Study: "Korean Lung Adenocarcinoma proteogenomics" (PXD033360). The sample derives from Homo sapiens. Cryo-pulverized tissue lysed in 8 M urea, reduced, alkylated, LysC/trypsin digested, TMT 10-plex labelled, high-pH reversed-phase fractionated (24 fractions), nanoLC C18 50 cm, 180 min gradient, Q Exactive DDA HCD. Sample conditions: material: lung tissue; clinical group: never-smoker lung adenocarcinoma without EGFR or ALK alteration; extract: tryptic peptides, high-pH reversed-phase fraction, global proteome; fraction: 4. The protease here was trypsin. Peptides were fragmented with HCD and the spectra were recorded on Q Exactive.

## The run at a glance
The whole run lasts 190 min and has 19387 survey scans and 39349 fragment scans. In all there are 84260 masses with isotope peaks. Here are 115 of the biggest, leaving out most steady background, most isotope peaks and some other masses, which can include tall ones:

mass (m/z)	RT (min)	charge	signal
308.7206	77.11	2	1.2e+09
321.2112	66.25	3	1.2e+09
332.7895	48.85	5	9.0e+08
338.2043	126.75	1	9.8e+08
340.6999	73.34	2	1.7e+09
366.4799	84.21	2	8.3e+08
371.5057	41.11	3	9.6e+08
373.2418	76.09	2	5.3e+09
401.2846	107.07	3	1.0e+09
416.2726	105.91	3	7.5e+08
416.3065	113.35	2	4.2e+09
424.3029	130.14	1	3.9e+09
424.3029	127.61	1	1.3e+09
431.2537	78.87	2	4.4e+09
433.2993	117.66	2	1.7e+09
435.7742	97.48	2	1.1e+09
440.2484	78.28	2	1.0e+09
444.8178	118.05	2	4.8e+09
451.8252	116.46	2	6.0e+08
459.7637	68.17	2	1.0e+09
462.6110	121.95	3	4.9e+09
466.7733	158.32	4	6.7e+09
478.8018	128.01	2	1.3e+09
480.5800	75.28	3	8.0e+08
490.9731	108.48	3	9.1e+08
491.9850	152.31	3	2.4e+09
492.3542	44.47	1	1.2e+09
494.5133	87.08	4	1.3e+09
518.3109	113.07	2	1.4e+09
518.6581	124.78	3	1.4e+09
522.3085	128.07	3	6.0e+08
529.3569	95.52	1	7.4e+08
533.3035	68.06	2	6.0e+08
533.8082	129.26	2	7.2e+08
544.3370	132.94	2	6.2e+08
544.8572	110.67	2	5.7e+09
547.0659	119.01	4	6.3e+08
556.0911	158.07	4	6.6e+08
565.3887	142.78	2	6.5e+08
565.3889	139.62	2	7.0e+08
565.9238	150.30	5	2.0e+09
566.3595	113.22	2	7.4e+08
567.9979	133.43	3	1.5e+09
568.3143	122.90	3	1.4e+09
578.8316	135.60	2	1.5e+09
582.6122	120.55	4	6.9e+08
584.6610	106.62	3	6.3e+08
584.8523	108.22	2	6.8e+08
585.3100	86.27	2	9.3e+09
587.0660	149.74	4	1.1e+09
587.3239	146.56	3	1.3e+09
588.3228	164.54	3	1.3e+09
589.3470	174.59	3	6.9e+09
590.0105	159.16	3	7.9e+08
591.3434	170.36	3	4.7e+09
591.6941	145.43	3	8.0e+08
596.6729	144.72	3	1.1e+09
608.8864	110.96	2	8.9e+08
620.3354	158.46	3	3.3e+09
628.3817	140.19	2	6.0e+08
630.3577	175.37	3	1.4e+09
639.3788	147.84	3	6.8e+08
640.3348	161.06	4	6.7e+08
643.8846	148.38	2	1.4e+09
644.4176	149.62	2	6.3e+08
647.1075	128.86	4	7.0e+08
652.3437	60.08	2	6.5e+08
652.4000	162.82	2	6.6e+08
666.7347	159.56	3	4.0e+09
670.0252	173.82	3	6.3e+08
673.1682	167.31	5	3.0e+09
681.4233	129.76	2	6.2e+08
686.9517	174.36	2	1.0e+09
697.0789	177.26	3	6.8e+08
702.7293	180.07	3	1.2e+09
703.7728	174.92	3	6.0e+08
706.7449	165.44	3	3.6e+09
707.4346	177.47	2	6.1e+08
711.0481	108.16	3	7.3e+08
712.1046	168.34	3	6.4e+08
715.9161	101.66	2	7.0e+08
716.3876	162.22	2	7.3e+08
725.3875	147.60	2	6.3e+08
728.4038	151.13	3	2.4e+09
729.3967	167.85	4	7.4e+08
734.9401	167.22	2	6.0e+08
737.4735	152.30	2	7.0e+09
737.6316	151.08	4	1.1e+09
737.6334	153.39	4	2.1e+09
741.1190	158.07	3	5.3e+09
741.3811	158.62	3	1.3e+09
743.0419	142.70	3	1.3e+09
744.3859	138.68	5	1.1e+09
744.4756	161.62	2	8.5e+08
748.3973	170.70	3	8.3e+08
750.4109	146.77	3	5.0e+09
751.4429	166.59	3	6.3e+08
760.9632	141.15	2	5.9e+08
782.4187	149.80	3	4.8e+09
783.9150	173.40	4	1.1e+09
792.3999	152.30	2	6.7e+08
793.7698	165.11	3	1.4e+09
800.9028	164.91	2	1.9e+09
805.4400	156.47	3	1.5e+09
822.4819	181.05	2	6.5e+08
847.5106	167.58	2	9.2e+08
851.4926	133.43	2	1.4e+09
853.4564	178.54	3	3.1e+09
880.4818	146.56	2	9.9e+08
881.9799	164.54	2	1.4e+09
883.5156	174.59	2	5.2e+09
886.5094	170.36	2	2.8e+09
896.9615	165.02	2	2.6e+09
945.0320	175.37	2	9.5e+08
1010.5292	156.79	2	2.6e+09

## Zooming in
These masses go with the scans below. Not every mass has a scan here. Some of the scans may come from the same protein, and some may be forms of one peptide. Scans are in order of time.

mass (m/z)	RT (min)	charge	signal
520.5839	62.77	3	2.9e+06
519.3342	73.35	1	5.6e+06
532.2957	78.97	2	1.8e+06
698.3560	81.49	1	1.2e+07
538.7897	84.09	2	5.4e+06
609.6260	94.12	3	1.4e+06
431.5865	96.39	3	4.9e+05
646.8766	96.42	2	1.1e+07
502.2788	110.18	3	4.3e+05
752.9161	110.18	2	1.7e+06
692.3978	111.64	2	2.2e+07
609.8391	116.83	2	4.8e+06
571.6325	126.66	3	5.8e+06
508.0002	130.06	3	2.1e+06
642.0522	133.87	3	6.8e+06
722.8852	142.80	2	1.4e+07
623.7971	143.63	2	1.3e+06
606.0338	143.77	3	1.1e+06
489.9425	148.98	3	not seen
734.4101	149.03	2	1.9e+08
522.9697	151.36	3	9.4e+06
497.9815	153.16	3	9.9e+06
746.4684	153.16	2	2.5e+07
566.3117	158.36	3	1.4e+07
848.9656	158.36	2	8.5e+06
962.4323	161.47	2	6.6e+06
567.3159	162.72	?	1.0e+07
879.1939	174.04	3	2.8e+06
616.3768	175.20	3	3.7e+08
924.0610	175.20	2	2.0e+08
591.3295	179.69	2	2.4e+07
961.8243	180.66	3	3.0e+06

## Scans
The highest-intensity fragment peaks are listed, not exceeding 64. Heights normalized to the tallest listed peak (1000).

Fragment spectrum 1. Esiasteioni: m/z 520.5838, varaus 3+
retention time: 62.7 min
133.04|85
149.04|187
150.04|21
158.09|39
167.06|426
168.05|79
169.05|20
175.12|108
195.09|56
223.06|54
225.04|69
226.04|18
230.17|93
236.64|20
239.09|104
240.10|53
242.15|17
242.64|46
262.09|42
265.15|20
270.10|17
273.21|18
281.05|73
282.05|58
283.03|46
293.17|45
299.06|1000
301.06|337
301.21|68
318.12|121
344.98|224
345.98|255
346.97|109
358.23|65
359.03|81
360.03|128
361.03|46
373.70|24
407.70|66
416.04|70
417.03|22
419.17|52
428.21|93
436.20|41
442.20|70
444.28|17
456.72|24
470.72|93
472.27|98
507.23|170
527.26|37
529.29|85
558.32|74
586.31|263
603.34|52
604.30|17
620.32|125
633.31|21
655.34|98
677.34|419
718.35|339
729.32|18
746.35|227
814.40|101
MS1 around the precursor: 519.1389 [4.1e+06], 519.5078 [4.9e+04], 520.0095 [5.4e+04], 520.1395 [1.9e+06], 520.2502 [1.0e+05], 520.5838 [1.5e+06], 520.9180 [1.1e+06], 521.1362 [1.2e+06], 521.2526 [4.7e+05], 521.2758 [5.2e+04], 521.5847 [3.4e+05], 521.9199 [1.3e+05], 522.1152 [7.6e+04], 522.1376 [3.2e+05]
Likeliest peptide: [TMT6plex]-AGNGGC[Carbamidomethyl]HGLATC[Carbamidomethyl]R, probability 0.99
From: Stabilin-1 (STAB1, Q9NY15)
Fragment annotation: y1 (175.12), y3 (436.20), y4 (507.23), y5 (620.32), y6 (677.34), y7 (814.40), y7++ (407.70), b1 (301.21), b2 (358.23), b3 (472.27), b4 (529.29), b5 (586.31), b6 (746.35), b7++ (442.20), b8++ (470.72), b9++ (527.26), y1-NH3 (158.09), y2-NH3 (318.12), y3-NH3 (419.17), b6-NH3 (729.32), b11-H2O++ (604.30), a1 (273.21), a3 (444.28), a5 (558.32), a6 (718.35), int(GLA) (242.15), Imm-C(cam) (133.04), intact tag (230.17)

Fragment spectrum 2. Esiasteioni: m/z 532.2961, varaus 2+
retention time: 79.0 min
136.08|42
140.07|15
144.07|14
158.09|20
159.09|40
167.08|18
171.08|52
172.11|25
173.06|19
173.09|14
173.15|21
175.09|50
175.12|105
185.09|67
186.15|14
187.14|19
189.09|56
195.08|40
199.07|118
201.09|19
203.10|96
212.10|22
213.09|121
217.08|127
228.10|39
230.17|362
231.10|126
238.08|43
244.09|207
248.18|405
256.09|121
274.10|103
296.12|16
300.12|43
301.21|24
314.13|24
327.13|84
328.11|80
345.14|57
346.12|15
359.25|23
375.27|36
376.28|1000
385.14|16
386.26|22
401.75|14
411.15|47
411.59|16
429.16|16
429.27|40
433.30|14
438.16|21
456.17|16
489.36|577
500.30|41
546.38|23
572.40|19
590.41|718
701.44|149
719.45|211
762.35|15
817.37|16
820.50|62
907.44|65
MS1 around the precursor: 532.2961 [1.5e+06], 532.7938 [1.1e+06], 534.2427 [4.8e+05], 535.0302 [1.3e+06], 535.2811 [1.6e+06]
Likeliest peptide: AGDTETLK[TMT6plex], probability 0.99
From: Collagen alpha-3(VI) chain (COL6A3, P12111)
Fragment annotation: y1 (376.28), y2 (489.36), y3 (590.41), y4 (719.45), y5 (820.50), b3 (244.09), b4 (345.14), y1-NH3 (359.25), y3-H2O (572.40), y4-H2O (701.44), y5-H2O++ (401.75), b4-H2O (327.13), b5-H2O (456.17), int(GD) (173.06), int(DT-CO) (189.09), int(DT-H2O) (199.07), int(TE-CO) (203.10), int(TE-H2O) (213.09), int(DT) (217.08), int(TE) (231.10), int(GDT-H2O) (256.09), int(GDT) (274.10), int(DTE-H2O) (328.11), int(DTE) (346.12), intact tag (230.17)

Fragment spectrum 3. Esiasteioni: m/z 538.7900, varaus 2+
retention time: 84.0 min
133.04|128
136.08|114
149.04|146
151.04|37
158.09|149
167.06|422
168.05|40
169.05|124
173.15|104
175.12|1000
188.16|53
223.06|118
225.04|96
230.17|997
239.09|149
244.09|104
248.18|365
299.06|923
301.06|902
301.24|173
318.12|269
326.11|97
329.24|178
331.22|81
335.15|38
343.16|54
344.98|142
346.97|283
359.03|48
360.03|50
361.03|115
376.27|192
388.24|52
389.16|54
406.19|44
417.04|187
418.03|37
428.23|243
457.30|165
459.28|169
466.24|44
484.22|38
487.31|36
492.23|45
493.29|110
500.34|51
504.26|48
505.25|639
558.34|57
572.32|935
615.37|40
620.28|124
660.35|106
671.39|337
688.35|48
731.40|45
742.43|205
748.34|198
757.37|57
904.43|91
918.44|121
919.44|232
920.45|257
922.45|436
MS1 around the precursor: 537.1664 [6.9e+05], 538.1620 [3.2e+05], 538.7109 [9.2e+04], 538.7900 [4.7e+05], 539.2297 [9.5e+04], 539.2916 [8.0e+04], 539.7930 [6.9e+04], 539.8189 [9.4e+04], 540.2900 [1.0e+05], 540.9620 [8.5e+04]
Likeliest peptide: [TMT6plex]-VQDVAC[Carbamidomethyl]R, probability 0.99
From: Stabilin-1 (STAB1, Q9NY15)
Fragment annotation: y1 (175.12), y2 (335.15), y3 (406.19), y4 (505.25), y5 (620.28), y6 (748.34), b1 (329.24), b2 (457.30), b3 (572.32), b4 (671.39), b5 (742.43), y1-NH3 (158.09), y2-NH3 (318.12), y3-NH3 (389.16), a1 (301.24), int(QDV) (343.16), Imm-C(cam) (133.04), intact tag (230.17)

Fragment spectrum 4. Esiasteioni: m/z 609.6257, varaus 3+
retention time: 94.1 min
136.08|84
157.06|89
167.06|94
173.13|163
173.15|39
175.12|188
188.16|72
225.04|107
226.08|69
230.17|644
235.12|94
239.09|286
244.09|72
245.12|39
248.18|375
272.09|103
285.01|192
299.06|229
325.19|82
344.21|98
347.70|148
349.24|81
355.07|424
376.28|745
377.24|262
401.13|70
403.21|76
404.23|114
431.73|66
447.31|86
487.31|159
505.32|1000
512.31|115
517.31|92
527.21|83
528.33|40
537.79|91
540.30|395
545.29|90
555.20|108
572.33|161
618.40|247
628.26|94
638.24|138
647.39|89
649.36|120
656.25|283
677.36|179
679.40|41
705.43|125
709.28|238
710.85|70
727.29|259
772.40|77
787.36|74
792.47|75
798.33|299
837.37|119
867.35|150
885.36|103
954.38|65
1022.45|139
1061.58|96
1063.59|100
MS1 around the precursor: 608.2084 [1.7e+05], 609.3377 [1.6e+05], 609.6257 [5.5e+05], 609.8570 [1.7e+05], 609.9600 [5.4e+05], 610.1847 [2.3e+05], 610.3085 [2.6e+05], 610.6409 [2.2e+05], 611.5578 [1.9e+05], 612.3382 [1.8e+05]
Likeliest peptide: [TMT6plex]-FYHQGQC[Carbamidomethyl]C[Carbamidomethyl]IAASR, probability 0.99
From: Aldehyde dehydrogenase 1A1 (ALDH1A1, P00352)
Fragment annotation: y1 (175.12), y4 (404.23), y5 (517.31), y7 (837.37), y9 (1022.45), b1 (377.24), b2 (540.30), b3 (677.36), b4++ (403.21), b5++ (431.73), y2-NH3 (245.12), a1 (349.24), a2 (512.31), a3 (649.36), Imm-Y (136.08), intact tag (230.17)

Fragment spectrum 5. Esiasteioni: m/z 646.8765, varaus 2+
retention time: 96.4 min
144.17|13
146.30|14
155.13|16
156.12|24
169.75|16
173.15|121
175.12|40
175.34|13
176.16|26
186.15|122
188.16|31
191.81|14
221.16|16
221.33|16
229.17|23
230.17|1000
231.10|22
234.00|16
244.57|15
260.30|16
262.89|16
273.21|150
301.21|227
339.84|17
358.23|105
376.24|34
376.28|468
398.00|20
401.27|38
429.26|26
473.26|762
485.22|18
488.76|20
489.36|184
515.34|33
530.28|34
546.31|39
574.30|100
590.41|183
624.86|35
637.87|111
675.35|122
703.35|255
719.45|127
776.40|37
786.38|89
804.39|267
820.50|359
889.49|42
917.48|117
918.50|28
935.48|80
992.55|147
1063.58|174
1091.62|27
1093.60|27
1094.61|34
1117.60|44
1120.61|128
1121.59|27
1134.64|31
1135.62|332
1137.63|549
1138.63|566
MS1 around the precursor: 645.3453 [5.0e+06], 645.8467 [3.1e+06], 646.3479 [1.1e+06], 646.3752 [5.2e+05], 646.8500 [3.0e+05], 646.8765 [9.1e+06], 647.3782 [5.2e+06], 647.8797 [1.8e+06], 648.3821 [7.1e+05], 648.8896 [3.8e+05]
Relative to scan 2, this peptide measures about 229.16 Da heavier. Recurring here: scan 2's y1, y2, y3, y4 and y5. Moved by the same mass: scan 2's b3 to 473.26, b4 to 574.30.
Likeliest peptide: [TMT6plex]-AGDTETLK[TMT6plex], probability 0.99
From: Collagen alpha-3(VI) chain (COL6A3, P12111)
Fragment annotation: y1 (376.28), y2 (489.36), y3 (590.41), y4 (719.45), y5 (820.50), y7 (992.55), b1 (301.21), b2 (358.23), b3 (473.26), b4 (574.30), b5 (703.35), b6 (804.39), b7 (917.48), y6-NH3 (918.50), b6-H2O (786.38), a1 (273.21), a5 (675.35), a6 (776.40), a7 (889.49), p-H2O++ (637.87), int(TE) (231.10), intact tag (230.17)

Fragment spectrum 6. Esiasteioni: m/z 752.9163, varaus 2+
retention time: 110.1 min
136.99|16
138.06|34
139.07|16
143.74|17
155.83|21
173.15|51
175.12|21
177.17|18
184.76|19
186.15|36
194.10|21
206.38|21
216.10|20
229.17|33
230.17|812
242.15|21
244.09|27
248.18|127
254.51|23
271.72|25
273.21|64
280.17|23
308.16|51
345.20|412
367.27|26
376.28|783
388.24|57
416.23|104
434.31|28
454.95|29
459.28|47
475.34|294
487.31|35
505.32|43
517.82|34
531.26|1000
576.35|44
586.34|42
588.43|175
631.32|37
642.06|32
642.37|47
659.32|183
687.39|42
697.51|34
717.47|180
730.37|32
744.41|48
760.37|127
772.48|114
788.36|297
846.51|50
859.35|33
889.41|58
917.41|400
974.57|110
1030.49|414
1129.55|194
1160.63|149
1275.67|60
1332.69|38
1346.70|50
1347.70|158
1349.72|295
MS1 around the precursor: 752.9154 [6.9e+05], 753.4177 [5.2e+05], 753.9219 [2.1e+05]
Likeliest peptide: [TMT6plex]-N[Deamidated]ADQEELVK[TMT6plex], probability 0.99
From: Collagen alpha-3(VI) chain (COL6A3, P12111)
Fragment annotation: y1 (376.28), y2 (475.34), y3 (588.43), y4 (717.47), y5 (846.51), y6 (974.57), y8 (1160.63), b1 (345.20), b2 (416.23), b3 (531.26), b4 (659.32), b5 (788.36), b6 (917.41), b7 (1030.49), b8 (1129.55), a2 (388.24), a4 (631.32), a5 (760.37), a6 (889.41), p-NH3++ (744.41), int(DQ-CO) (216.10), int(DQ) (244.09), intact tag (230.17)

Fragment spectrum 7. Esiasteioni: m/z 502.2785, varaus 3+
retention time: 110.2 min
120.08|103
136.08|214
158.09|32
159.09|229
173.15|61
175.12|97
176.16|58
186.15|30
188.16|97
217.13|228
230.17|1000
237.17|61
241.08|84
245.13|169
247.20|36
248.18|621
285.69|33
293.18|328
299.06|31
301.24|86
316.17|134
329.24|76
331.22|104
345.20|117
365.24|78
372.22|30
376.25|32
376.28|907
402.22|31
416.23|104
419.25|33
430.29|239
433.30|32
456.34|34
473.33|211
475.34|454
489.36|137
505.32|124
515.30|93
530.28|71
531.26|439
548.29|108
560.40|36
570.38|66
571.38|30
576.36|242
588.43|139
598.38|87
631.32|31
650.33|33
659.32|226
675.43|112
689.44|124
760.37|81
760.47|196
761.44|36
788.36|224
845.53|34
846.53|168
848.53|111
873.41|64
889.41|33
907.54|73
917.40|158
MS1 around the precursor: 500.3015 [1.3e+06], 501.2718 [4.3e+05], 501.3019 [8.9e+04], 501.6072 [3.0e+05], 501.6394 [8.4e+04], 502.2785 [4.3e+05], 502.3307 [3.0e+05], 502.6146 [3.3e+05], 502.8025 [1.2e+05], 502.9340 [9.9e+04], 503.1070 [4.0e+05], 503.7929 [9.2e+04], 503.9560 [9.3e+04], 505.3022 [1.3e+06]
The same neutral mass as scan 6, in a different charge state and at about the same time. Shared peaks include that scan's b2, b3, b4, b5, b6, y1, y2 and y3.
Likeliest peptide: [TMT6plex]-N[Deamidated]ADQEELVK[TMT6plex], probability 0.99
From: Collagen alpha-3(VI) chain (COL6A3, P12111)
Fragment annotation: y1 (376.28), y2 (475.34), y3 (588.43), b1 (345.20), b2 (416.23), b3 (531.26), b4 (659.32), b5 (788.36), b6 (917.40), a4 (631.32), a5 (760.37), a6 (889.41), intact tag (230.17)

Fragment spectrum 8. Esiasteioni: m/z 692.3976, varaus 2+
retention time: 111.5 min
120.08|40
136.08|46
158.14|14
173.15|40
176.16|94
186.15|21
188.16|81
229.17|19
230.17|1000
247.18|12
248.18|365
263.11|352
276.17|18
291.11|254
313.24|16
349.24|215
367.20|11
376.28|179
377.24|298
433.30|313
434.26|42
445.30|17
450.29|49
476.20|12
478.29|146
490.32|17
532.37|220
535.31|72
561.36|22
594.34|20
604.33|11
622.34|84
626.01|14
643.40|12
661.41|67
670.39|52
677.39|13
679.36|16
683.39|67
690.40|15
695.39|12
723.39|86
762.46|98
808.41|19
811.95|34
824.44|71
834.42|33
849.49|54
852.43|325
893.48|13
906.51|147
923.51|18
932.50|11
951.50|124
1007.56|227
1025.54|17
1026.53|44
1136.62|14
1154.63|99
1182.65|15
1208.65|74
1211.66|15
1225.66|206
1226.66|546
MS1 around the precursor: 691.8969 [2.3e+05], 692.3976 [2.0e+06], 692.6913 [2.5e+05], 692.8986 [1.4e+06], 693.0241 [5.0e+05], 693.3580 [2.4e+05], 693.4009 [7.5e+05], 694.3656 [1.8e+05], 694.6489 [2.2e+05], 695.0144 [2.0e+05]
Likeliest peptide: [TMT6plex]-FTGSTEVGK[TMT6plex], probability 0.99
From: Aldehyde dehydrogenase 1A1 (ALDH1A1, P00352) (or a close relative)
Fragment annotation: y1 (376.28), y2 (433.30), y3 (532.37), y4 (661.41), y5 (762.46), y6 (849.49), y7 (906.51), y8 (1007.56), b1 (377.24), b2 (478.29), b3 (535.31), b4 (622.34), b5 (723.39), b6 (852.43), b7 (951.50), y4-H2O (643.40), b4-H2O (604.33), b6-H2O (834.42), a1 (349.24), a2 (450.29), a4 (594.34), a5 (695.39), a6 (824.44), a7 (923.51), p-H2O++ (683.39), Imm-F (120.08), intact tag (230.17)

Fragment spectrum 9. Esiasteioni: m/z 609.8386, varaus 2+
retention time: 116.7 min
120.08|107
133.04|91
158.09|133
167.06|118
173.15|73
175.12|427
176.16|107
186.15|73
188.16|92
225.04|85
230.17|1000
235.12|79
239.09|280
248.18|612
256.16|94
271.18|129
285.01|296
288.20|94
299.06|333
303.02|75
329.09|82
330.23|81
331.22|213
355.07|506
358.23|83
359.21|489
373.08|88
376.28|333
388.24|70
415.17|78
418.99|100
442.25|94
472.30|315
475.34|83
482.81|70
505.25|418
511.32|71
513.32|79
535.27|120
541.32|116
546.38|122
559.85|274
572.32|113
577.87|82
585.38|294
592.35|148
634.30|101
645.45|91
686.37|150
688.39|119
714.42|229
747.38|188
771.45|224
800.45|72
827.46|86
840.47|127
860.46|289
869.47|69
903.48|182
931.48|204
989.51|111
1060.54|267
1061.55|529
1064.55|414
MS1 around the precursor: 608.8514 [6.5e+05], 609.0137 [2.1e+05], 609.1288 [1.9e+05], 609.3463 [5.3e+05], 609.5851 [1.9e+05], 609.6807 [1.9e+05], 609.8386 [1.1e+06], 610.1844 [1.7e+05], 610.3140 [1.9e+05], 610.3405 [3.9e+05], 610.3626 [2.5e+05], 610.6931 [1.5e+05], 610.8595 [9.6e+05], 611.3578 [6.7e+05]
Likeliest peptide: [TMT6plex]-EIIEGC[Carbamidomethyl]IR, probability 0.99
From: Serine/threonine-protein kinase WNK1 (WNK1, Q9H4A3) (or a close relative)
Fragment annotation: y1 (175.12), y2 (288.20), y4 (505.25), y5 (634.30), y6 (747.38), y7 (860.46), b1 (359.21), b2 (472.30), b3 (585.38), b4 (714.42), b5 (771.45), b6 (931.48), y1-NH3 (158.09), y2-NH3 (271.18), a1 (331.22), a6 (903.48), Imm-C(cam) (133.04), intact tag (230.17)

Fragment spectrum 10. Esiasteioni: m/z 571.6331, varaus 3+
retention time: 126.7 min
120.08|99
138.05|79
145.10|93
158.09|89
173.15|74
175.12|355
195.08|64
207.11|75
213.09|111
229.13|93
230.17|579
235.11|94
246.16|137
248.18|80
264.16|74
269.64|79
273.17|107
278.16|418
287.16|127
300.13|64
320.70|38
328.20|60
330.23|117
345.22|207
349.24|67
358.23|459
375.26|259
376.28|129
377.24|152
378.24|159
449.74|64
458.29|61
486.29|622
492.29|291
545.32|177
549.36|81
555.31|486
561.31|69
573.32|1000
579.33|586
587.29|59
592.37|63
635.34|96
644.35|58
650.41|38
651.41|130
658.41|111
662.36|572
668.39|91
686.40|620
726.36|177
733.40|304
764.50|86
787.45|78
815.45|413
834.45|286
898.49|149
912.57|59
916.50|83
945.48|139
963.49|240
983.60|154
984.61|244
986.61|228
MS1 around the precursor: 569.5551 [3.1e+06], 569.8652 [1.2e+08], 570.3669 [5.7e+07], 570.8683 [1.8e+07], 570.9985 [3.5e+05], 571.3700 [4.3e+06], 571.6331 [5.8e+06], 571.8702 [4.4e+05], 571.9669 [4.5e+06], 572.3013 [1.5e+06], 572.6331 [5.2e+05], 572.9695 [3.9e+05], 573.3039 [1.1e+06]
Likeliest peptide: [TMT6plex]-QQSLETAM[Oxidation]SFVAR, probability 0.99
From: Collagen alpha-3(VI) chain (COL6A3, P12111)
Fragment annotation: y1 (175.12), y2 (246.16), y3 (345.22), y4 (492.29), y5 (579.33), y6 (726.36), b1 (358.23), b2 (486.29), b3 (573.32), b4 (686.40), b5 (815.45), b6 (916.50), y1-NH3 (158.09), y2-NH3 (229.13), y3-NH3 (328.20), y5-H2O (561.31), y6-CH4SO (662.36), y7-CH4SO (733.40), y8-CH4SO (834.45), y9-CH4SO (963.49), b3-H2O (555.31), b4-H2O (668.39), b6-H2O (898.49), a1 (330.23), a2 (458.29), a3 (545.32), a4 (658.41), a5 (787.45), int(SF-CO) (207.11), int(SF) (235.11), Imm-F (120.08), intact tag (230.17)

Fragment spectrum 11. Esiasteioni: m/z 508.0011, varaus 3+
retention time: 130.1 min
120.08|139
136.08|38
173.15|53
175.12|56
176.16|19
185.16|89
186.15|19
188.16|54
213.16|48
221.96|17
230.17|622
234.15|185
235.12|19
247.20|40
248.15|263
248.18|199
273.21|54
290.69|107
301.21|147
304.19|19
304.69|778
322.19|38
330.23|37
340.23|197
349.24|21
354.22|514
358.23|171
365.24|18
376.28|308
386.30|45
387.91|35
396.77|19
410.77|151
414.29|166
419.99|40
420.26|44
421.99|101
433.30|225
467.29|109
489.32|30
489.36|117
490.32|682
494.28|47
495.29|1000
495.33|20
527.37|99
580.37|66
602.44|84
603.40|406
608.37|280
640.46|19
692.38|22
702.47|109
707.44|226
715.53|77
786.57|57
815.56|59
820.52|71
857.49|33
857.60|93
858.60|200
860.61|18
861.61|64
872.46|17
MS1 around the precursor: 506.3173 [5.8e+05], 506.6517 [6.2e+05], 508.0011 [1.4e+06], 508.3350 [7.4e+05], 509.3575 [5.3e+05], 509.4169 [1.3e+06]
Likeliest peptide: [TMT6plex]-QHLVLVLGGK[TMT6plex], probability 0.99
From: Collagen alpha-3(VI) chain (COL6A3, P12111)
Fragment annotation: y1 (376.28), y2 (433.30), y3 (490.32), y4 (603.40), y5 (702.47), y6 (815.56), b1 (358.23), b2 (495.29), b2++ (248.15), b3 (608.37), b3++ (304.69), b4 (707.44), b4++ (354.22), b5 (820.52), b5++ (410.77), a1 (330.23), a2 (467.29), a3 (580.37), int(LV-CO) (185.16), int(LV) (213.16), intact tag (230.17)

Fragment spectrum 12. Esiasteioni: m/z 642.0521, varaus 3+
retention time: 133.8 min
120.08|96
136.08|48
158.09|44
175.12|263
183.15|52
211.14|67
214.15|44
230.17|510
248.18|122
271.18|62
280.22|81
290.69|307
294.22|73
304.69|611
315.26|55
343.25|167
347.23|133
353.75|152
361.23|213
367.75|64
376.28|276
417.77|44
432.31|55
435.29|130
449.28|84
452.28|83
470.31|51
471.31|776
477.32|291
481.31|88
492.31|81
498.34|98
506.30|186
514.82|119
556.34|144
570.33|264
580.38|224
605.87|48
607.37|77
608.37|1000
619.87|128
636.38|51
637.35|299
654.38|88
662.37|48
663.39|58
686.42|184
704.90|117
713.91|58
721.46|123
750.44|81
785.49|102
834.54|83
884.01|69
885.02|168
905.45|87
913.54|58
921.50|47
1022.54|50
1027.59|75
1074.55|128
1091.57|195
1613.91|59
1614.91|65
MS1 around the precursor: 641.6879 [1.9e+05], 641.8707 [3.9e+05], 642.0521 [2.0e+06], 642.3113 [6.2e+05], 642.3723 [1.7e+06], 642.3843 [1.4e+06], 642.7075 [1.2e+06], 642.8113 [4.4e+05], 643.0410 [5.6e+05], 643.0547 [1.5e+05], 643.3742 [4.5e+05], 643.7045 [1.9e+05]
Likeliest peptide: [TMT6plex]-K[TMT6plex]FYNQVSTPLLR, probability 0.99
From: Inter-alpha-trypsin inhibitor heavy chain H2 (ITIH2, P19823)
Fragment annotation: y1 (175.12), y4 (498.34), y6 (686.42), y7 (785.49), y8 (913.54), y9 (1027.59), b1++ (294.22), b2++ (367.75), b3++ (449.28), b4++ (506.30), b5++ (570.33), b6++ (619.87), b7++ (663.39), b8++ (713.91), y1-NH3 (158.09), y2-NH3 (271.18), y4-NH3 (481.31), b7-H2O++ (654.38), b8-H2O++ (704.90), Imm-F (120.08), Imm-Y (136.08), intact tag (230.17)

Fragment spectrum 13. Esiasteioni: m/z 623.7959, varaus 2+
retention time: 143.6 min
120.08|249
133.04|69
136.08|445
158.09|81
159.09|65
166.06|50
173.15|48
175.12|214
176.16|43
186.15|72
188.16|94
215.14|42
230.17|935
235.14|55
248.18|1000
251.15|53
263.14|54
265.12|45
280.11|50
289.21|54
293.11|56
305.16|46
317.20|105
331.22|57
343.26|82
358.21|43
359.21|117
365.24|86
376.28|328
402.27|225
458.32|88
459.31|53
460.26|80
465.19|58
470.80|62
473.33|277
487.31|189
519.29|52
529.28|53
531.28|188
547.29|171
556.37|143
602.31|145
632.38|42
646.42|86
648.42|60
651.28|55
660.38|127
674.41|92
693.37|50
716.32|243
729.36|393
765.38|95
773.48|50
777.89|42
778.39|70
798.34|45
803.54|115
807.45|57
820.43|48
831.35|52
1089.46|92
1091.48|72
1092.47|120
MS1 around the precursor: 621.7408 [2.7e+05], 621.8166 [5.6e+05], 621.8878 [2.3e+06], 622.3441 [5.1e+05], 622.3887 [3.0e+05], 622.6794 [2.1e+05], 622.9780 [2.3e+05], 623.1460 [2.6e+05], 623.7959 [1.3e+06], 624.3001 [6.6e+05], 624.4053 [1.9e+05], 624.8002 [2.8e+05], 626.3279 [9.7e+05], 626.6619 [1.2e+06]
Likeliest peptide: [TMT6plex]-WDAYC[Carbamidomethyl]FR, probability 0.99
From: Stabilin-1 (STAB1, Q9NY15)
Fragment annotation: y1 (175.12), y5 (716.32), y6 (831.35), b2 (531.28), b3 (602.31), b4 (765.38), y1-NH3 (158.09), y2-NH3 (305.16), y3-NH3 (465.19), Imm-F (120.08), Imm-C(cam) (133.04), Imm-Y (136.08), Imm-W (159.09), intact tag (230.17)

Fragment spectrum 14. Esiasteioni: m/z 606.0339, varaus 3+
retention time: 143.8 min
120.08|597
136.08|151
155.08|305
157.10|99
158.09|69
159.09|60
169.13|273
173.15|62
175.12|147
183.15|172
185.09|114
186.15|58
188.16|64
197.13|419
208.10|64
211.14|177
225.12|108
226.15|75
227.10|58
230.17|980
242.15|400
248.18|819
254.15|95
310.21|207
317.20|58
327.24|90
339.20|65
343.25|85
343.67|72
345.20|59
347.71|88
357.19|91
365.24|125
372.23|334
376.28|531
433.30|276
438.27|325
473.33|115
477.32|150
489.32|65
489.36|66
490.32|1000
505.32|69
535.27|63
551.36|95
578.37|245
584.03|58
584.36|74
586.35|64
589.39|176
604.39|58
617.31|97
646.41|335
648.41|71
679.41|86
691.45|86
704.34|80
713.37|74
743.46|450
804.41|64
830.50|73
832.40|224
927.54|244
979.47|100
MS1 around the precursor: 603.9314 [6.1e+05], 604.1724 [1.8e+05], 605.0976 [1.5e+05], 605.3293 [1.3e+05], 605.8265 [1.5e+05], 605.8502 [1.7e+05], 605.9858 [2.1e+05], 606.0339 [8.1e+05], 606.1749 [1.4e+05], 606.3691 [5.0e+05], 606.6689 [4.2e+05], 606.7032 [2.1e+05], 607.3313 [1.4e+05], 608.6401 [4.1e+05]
Likeliest peptide: LQPVLQPLPSPGVGGK[TMT6plex], probability 0.99
From: Collagen alpha-3(VI) chain (COL6A3, P12111)
Fragment annotation: y1 (376.28), y2 (433.30), y3 (490.32), y4 (589.39), y5 (646.41), y6 (743.46), y6++ (372.23), y7 (830.50), y8 (927.54), b2 (242.15), b3 (339.20), b4 (438.27), b5 (551.36), b6 (679.41), b2-NH3 (225.12), int(PGV) (254.15), int(PVL) (310.21), int(PVLQPL) (648.41), intact tag (230.17)

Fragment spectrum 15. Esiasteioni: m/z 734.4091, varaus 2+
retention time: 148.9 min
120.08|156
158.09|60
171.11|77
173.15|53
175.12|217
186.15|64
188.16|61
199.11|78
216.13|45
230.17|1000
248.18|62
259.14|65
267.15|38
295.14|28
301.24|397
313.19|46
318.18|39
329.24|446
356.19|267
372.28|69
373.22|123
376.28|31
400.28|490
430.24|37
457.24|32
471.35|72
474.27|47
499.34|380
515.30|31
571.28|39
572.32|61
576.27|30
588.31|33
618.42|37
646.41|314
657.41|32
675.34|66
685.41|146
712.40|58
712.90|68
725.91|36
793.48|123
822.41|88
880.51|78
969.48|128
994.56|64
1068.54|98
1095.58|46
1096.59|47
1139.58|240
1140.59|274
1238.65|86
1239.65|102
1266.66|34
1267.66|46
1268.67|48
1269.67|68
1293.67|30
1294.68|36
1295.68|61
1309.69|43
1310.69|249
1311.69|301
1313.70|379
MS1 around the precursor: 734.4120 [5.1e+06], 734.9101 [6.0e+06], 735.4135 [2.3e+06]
Likeliest peptide: [TMT6plex]-VAVFFSNTPTR, probability 0.99
From: Collagen alpha-3(VI) chain (COL6A3, P12111)
Fragment annotation: y1 (175.12), y3 (373.22), y4 (474.27), y5 (588.31), y6 (675.34), y7 (822.41), y8 (969.48), y9 (1068.54), y10 (1139.58), b1 (329.24), b2 (400.28), b3 (499.34), b4 (646.41), b5 (793.48), b6 (880.51), b7 (994.56), y1-NH3 (158.09), y2-NH3 (259.14), y3-NH3 (356.19), y4-NH3 (457.24), y5-NH3 (571.28), a1 (301.24), a2 (372.28), a3 (471.35), a4 (618.42), int(AV) (171.11), int(TP) (199.11), int(FF-CO) (267.15), int(FF) (295.14), int(AVF) (318.18), Imm-F (120.08), intact tag (230.17), y10 M+1 (1140.59)

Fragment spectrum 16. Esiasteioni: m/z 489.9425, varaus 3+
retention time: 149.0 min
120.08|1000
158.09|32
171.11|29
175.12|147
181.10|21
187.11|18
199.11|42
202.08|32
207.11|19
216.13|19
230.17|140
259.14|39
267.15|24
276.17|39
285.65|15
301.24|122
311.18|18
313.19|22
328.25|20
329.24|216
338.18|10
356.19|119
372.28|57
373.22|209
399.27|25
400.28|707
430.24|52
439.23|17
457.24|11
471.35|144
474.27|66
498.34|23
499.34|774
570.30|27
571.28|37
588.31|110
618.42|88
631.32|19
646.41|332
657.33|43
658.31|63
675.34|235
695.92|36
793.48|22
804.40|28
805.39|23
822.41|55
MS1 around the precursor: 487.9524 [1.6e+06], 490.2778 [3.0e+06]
Same neutral mass as scan 15, at another charge and at about the same time. Shared peaks include that scan's b4, b5, y1, y3, y4, y5, y6 and y7.
Likeliest peptide: [TMT6plex]-VAVFFSNTPTR, probability 0.99
From: Collagen alpha-3(VI) chain (COL6A3, P12111)
Fragment annotation: y1 (175.12), y2 (276.17), y3 (373.22), y3++ (187.11), y4 (474.27), y5 (588.31), y6 (675.34), y7 (822.41), y10++ (570.30), b1 (329.24), b2 (400.28), b3 (499.34), b4 (646.41), b5 (793.48), y1-NH3 (158.09), y2-NH3 (259.14), y3-NH3 (356.19), y4-NH3 (457.24), y5-NH3 (571.28), y5-H2O++ (285.65), y6-H2O (657.33), y6-NH3 (658.31), y7-H2O (804.40), a1 (301.24), a2 (372.28), a3 (471.35), a4 (618.42), int(AV) (171.11), int(TP-H2O) (181.10), int(TP) (199.11), int(SN) (202.08), Imm-F (120.08), intact tag (230.17)

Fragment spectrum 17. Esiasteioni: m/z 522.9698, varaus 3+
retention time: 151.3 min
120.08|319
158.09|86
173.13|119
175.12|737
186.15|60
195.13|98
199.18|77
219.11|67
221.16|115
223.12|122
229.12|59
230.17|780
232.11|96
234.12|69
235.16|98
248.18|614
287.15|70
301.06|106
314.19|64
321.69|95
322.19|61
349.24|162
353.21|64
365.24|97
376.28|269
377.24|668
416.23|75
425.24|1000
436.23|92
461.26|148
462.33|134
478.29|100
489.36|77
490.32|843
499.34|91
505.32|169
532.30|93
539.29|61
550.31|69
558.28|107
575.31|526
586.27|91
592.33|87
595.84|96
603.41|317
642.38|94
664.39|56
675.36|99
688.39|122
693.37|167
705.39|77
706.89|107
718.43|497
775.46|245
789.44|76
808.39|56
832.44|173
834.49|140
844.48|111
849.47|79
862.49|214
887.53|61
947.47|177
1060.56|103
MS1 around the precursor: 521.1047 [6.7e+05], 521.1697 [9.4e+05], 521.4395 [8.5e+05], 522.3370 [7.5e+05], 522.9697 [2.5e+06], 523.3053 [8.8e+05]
Likeliest peptide: [TMT6plex]-FLLDGSINFRR, probability 0.99
From: Collagen alpha-3(VI) chain (COL6A3, P12111)
Fragment annotation: y1 (175.12), y3 (478.29), y4 (592.33), y5++ (353.21), y7 (849.47), y7++ (425.24), y9++ (539.29), y10++ (595.84), b1 (377.24), b2 (490.32), b3 (603.41), b4 (718.43), b5 (775.46), b6 (862.49), y1-NH3 (158.09), y2-NH3 (314.19), y3-NH3 (461.26), y4-NH3 (575.31), y5-NH3 (688.39), y7-NH3 (832.44), y7-H2O++ (416.23), y8-NH3 (947.47), y9-NH3 (1060.56), b6-H2O (844.48), a1 (349.24), a2 (462.33), a6 (834.49), int(LD) (229.12), Imm-F (120.08), intact tag (230.17)

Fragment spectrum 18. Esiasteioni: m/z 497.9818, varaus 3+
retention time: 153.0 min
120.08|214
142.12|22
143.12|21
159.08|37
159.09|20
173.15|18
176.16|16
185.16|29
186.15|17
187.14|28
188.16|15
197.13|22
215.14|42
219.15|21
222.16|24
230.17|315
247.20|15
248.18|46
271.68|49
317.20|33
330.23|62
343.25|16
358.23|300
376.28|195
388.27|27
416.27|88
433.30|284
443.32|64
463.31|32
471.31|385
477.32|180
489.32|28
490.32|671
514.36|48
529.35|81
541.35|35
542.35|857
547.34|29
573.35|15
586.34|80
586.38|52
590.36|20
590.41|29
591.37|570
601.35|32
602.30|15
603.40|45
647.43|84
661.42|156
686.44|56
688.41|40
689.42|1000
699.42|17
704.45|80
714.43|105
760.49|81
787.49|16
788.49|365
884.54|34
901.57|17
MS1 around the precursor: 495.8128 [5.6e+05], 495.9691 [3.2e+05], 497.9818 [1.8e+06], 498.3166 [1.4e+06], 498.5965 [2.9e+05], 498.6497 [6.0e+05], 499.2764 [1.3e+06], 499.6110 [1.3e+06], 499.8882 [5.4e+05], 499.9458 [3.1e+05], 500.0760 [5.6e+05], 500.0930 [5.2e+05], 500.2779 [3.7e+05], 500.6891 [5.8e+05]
Likeliest peptide: [TMT6plex]-QIAFVITGGK[TMT6plex], probability 0.99
From: Collagen alpha-3(VI) chain (COL6A3, P12111)
Fragment annotation: y1 (376.28), y2 (433.30), y3 (490.32), y4 (591.37), y5 (704.45), b1 (358.23), b2 (471.31), b3 (542.35), b4 (689.42), b5 (788.49), b6 (901.57), y2-NH3 (416.27), y4-H2O (573.35), y5-H2O (686.44), b6-NH3 (884.54), a1 (330.23), a2 (443.32), a3 (514.36), a4 (661.42), a5 (760.49), int(TG) (159.08), int(IT-CO) (187.14), int(IT-H2O) (197.13), int(IT) (215.14), Imm-F (120.08), intact tag (230.17)

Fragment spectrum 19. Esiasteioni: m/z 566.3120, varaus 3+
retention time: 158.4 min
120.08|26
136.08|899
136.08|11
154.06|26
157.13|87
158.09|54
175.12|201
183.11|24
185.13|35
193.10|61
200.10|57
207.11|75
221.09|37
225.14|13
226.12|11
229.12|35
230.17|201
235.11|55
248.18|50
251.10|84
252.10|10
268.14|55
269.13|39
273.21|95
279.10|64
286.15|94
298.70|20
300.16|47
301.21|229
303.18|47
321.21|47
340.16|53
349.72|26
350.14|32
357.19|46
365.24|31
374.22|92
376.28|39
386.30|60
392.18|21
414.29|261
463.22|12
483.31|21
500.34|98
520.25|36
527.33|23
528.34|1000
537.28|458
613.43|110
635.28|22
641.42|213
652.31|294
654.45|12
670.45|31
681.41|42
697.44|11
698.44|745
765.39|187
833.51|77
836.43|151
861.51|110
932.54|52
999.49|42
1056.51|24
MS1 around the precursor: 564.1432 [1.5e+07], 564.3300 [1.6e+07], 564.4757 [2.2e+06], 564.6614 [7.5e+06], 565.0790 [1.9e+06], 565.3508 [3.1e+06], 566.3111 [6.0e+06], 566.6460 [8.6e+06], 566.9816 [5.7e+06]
Likeliest peptide: [TMT6plex]-ALNLGYALDYAQR, probability 0.99
From: Collagen alpha-3(VI) chain (COL6A3, P12111)
Fragment annotation: y1 (175.12), y2 (303.18), y3 (374.22), y4 (537.28), y5 (652.31), y6 (765.39), y7 (836.43), y8 (999.49), y9 (1056.51), b1 (301.21), b2 (414.29), b3 (528.34), b4 (641.42), b5 (698.44), b6 (861.51), b7 (932.54), y1-NH3 (158.09), y2-NH3 (286.15), y3-NH3 (357.19), y4-NH3 (520.25), y5-NH3 (635.28), b5-NH3 (681.41), a1 (273.21), a2 (386.30), a3 (500.34), a4 (613.43), a5 (670.45), a6 (833.51), int(AL-CO) (157.13), int(AL) (185.13), int(GY-CO) (193.10), int(AQ) (200.10), int(YA-CO) (207.11), int(GY) (221.09), int(LD) (229.12), int(YA) (235.11), int(DY-CO) (251.10), int(DY) (279.10), int(ALD) (300.16), int(DYA) (350.14), int(LDY) (392.18), int(YALD) (463.22), Imm-Y (136.08), intact tag (230.17)

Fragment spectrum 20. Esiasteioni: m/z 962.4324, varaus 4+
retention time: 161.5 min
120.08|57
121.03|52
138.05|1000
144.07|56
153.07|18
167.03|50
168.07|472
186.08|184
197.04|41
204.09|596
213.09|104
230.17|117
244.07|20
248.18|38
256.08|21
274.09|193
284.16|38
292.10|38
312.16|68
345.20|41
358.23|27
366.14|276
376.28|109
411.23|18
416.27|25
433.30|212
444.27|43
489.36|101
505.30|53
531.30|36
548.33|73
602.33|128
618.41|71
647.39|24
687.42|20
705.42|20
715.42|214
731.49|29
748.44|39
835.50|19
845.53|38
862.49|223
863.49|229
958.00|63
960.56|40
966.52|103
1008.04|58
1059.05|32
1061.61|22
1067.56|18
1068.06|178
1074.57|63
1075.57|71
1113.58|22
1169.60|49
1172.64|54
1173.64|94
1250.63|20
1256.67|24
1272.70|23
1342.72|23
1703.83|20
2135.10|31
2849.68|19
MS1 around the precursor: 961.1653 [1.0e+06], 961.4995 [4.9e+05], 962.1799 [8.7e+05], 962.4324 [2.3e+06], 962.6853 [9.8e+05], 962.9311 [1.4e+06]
Likeliest peptide: [TMT6plex]-GAFISN[Glycan:HexNAc4Hex5NeuAc1]FSMTVDGK[TMT6plex] via the M+1 peak, probability 0.90
From: Inter-alpha-trypsin inhibitor heavy chain H2 (ITIH2, P19823)
Fragment annotation: y1 (376.28), y2 (433.30), y3 (548.33), y4 (647.39), y5 (748.44), y8 (1113.58), b2 (358.23), b3 (505.30), b5 (705.42), b7 (966.52), y2-NH3 (416.27), y3-NH3 (531.30), oxonium HexNAc fragment (138.05), oxonium HexNAc fragment (144.07), oxonium HexNAc-2H2O (168.07), oxonium HexNAc-H2O (186.08), oxonium HexNAc (204.09), oxonium NeuAc-H2O (274.09), oxonium NeuAc (292.10), oxonium HexHexNAc (366.14), Y1++ (1068.06), Y2++ (1169.60), Y3++ (1250.63), Y1 (2135.10), Imm-F (120.08), intact tag (230.17)

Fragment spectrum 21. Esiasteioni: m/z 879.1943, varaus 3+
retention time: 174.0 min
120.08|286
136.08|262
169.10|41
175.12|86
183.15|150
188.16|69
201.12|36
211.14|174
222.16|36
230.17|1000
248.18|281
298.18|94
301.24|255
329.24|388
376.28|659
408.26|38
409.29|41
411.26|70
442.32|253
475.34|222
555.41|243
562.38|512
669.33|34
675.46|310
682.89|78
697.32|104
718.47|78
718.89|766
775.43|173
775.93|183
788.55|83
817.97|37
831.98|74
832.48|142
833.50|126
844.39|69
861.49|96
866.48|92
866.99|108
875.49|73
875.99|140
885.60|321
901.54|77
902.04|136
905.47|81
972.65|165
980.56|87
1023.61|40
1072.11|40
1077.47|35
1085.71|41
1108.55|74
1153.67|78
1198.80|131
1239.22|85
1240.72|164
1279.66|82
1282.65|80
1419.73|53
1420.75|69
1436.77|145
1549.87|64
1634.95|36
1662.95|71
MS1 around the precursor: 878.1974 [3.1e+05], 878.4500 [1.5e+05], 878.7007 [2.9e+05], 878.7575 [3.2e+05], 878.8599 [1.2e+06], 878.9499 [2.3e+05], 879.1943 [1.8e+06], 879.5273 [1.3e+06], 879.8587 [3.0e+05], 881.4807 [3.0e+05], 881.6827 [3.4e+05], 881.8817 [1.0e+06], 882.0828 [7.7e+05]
Likeliest peptide: [TMT6plex]-VLIYDRFGQDIISPLLSVK[TMT6plex] via the M+1 peak, probability 0.99
From: Sec1 family domain-containing protein 1 (SCFD1, Q8WVM8)
Fragment annotation: y1 (376.28), y2 (475.34), y3 (562.38), y4 (675.46), y5 (788.55), y6 (885.60), y8 (1085.71), y9 (1198.80), y14++ (901.54), y18++ (1153.67), b1 (329.24), b2 (442.32), b3 (555.41), b4 (718.47), b5 (833.50), b10 (1436.77), b10++ (718.89), b11 (1549.87), b11++ (775.43), b12 (1662.95), b12++ (831.98), b13++ (875.49), b15++ (980.56), b13-H2O++ (866.48), a1 (301.24), a12 (1634.95), int(PL-CO) (183.15), int(IS) (201.12), int(PL) (211.14), int(ISP) (298.18), int(IISP) (411.26), Imm-F (120.08), Imm-Y (136.08), intact tag (230.17), b11++ M+1 (775.93), b12++ M+1 (832.48), b13-H2O++ M+1 (866.99), b13++ M+1 (875.99), y14++ M+1 (902.04)

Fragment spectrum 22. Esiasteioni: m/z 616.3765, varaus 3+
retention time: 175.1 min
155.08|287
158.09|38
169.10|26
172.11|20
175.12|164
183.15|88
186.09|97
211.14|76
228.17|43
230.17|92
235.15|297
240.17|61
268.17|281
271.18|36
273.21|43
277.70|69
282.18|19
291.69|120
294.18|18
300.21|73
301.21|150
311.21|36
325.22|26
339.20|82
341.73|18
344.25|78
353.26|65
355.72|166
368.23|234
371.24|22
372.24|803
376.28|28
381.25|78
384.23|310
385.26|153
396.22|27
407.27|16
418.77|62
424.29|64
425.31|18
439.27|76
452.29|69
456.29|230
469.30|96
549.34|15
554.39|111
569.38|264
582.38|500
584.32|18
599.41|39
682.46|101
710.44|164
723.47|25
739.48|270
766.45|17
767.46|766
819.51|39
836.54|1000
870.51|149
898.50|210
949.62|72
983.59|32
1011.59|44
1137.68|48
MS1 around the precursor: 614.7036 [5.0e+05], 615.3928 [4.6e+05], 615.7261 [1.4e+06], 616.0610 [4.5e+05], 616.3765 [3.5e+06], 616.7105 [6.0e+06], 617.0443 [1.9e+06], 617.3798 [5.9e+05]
Likeliest peptide: [TMT6plex]-AAPLQGMLPGLLAPLR, probability 0.99
From: Collagen alpha-3(VI) chain (COL6A3, P12111)
Fragment annotation: y1 (175.12), y3 (385.26), y4 (456.29), y5 (569.38), y6 (682.46), y7 (739.48), y8 (836.54), y8++ (418.77), y9 (949.62), y11 (1137.68), b1 (301.21), b2 (372.24), b3 (469.30), b4 (582.38), b5 (710.44), b6 (767.46), b7 (898.50), b8 (1011.59), y1-NH3 (158.09), y2-NH3 (271.18), y3-NH3 (368.23), y4-NH3 (439.27), y8-NH3 (819.51), a1 (273.21), a2 (344.25), a4 (554.39), a7 (870.51), a8 (983.59), int(PG) (155.08), int(AP) (169.10), int(PL-CO) (183.15), int(QG) (186.09), int(PL) (211.14), int(LPG) (268.17), int(APL) (282.18), int(PLQ) (339.20), int(LPGL) (381.25), int(PLQG) (396.22), int(PGLLA) (452.29), int(PGLLAP) (549.34), intact tag (230.17)

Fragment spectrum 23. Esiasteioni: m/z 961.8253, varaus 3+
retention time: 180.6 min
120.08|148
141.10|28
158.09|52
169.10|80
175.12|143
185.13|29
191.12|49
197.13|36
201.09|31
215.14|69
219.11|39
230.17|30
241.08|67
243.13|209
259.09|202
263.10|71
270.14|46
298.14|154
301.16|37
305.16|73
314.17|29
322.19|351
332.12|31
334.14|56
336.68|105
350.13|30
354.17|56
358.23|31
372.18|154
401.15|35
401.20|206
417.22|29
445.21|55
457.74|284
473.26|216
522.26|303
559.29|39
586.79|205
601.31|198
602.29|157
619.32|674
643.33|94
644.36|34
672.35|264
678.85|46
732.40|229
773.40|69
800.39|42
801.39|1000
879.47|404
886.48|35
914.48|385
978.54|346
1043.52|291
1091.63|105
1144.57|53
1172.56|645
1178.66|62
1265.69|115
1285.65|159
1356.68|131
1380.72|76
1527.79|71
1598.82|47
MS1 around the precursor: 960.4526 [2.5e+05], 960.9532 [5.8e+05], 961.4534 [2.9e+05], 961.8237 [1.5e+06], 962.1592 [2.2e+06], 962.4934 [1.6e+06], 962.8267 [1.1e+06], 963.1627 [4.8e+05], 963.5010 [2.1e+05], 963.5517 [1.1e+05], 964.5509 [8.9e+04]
Likeliest peptide: [TMT6plex]-GADQAELEEIAFDSSLVFIPAEFR, probability 0.99
From: Collagen alpha-3(VI) chain (COL6A3, P12111)
Fragment annotation: y1 (175.12), y2 (322.19), y4 (522.26), y5 (619.32), y6 (732.40), y7 (879.47), y8 (978.54), y9 (1091.63), y10 (1178.66), y11 (1265.69), y12 (1380.72), y13 (1527.79), y14 (1598.82), b2 (358.23), b3 (473.26), b4 (601.31), b5 (672.35), b6 (801.39), b7 (914.48), b8 (1043.52), b9 (1172.56), b10 (1285.65), b11 (1356.68), y1-NH3 (158.09), y2-NH3 (305.16), y5-NH3 (602.29), y5-H2O++ (301.16), a5 (644.36), a6 (773.40), a7 (886.48), a9 (1144.57), int(PA-CO) (141.10), int(PA) (169.10), int(IA) (185.13), int(AF-CO) (191.12), int(AE) (201.09), int(EL-CO) (215.14), int(AF) (219.11), int(EE-H2O) (241.08), int(EL) (243.13), int(EE) (259.09), int(FD) (263.10), int(PAE) (298.14), int(AEL) (314.17), int(FDS-H2O) (332.12), int(AFD) (334.14), int(FDS) (350.13), int(ELE-H2O) (354.17), int(ELE) (372.18), int(PAEF) (445.21), Imm-F (120.08), intact tag (230.17)

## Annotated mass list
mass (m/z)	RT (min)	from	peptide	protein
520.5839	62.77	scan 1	[TMT6plex]-AGNGGC[Carbamidomethyl]HGLATC[Carbamidomethyl]R	STAB1
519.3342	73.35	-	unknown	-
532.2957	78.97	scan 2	AGDTETLK[TMT6plex]	COL6A3
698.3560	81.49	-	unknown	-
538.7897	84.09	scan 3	[TMT6plex]-VQDVAC[Carbamidomethyl]R	STAB1
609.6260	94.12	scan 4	[TMT6plex]-FYHQGQC[Carbamidomethyl]C[Carbamidomethyl]IAASR	ALDH1A1
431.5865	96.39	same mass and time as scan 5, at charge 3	[TMT6plex]-AGDTETLK[TMT6plex]	COL6A3
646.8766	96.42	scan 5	[TMT6plex]-AGDTETLK[TMT6plex]	COL6A3
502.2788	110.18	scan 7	[TMT6plex]-N[Deamidated]ADQEELVK[TMT6plex]	COL6A3
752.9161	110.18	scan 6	[TMT6plex]-N[Deamidated]ADQEELVK[TMT6plex]	COL6A3
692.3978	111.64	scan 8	[TMT6plex]-FTGSTEVGK[TMT6plex]	ALDH1A1 (or a close relative)
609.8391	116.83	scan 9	[TMT6plex]-EIIEGC[Carbamidomethyl]IR	WNK1 (or a close relative)
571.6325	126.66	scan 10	[TMT6plex]-QQSLETAM[Oxidation]SFVAR	COL6A3
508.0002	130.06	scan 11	[TMT6plex]-QHLVLVLGGK[TMT6plex]	COL6A3
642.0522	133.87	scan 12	[TMT6plex]-K[TMT6plex]FYNQVSTPLLR	ITIH2
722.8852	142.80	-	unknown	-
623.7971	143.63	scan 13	[TMT6plex]-WDAYC[Carbamidomethyl]FR	STAB1
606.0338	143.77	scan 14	LQPVLQPLPSPGVGGK[TMT6plex]	COL6A3
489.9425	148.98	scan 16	[TMT6plex]-VAVFFSNTPTR	COL6A3
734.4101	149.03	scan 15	[TMT6plex]-VAVFFSNTPTR	COL6A3
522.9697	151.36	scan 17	[TMT6plex]-FLLDGSINFRR	COL6A3
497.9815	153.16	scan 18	[TMT6plex]-QIAFVITGGK[TMT6plex]	COL6A3
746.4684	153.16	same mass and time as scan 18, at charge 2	[TMT6plex]-QIAFVITGGK[TMT6plex]	COL6A3
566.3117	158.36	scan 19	[TMT6plex]-ALNLGYALDYAQR	COL6A3
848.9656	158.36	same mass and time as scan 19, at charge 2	[TMT6plex]-ALNLGYALDYAQR	COL6A3
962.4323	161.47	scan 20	[TMT6plex]-GAFISN[Glycan:HexNAc4Hex5NeuAc1]FSMTVDGK[TMT6plex] via the M+1 peak	ITIH2
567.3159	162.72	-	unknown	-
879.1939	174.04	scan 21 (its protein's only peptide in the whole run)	[TMT6plex]-VLIYDRFGQDIISPLLSVK[TMT6plex] via the M+1 peak	SCFD1 (rests on one peptide)
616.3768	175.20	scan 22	[TMT6plex]-AAPLQGMLPGLLAPLR	COL6A3
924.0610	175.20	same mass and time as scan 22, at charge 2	[TMT6plex]-AAPLQGMLPGLLAPLR	COL6A3
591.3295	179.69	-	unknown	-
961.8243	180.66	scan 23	[TMT6plex]-GADQAELEEIAFDSSLVFIPAEFR	COL6A3

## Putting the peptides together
- Scans 1, 3 and 13: 3 peptides of Stabilin-1 (STAB1, Q9NY15). These scans cover residues 953-965 and 2295-2308 of its 2570 residues.
- Scans 2, 5, 6, 7, 10, 11, 14, 15, 16, 17, 18, 19, 22 and 23: 11 peptides of Collagen alpha-3(VI) chain (COL6A3, P12111). These scans cover residues 226-233, 586-625, 913-925, 1216-1231, 1372-1380, 1542-1551, 1642-1652, 1745-1754, 2484-2496 and 2511-2521 of its 3177 residues.
- Scans 4 and 8: 2 peptides of Aldehyde dehydrogenase 1A1 (ALDH1A1, P00352). These scans cover residues 244-252 and 296-308 of its 501 residues. 1 of the peptides could also come from a close relative.
- Scans 12 and 20: 2 peptides of Inter-alpha-trypsin inhibitor heavy chain H2 (ITIH2, P19823). These scans cover residues 113-126 and 488-499 of its 946 residues.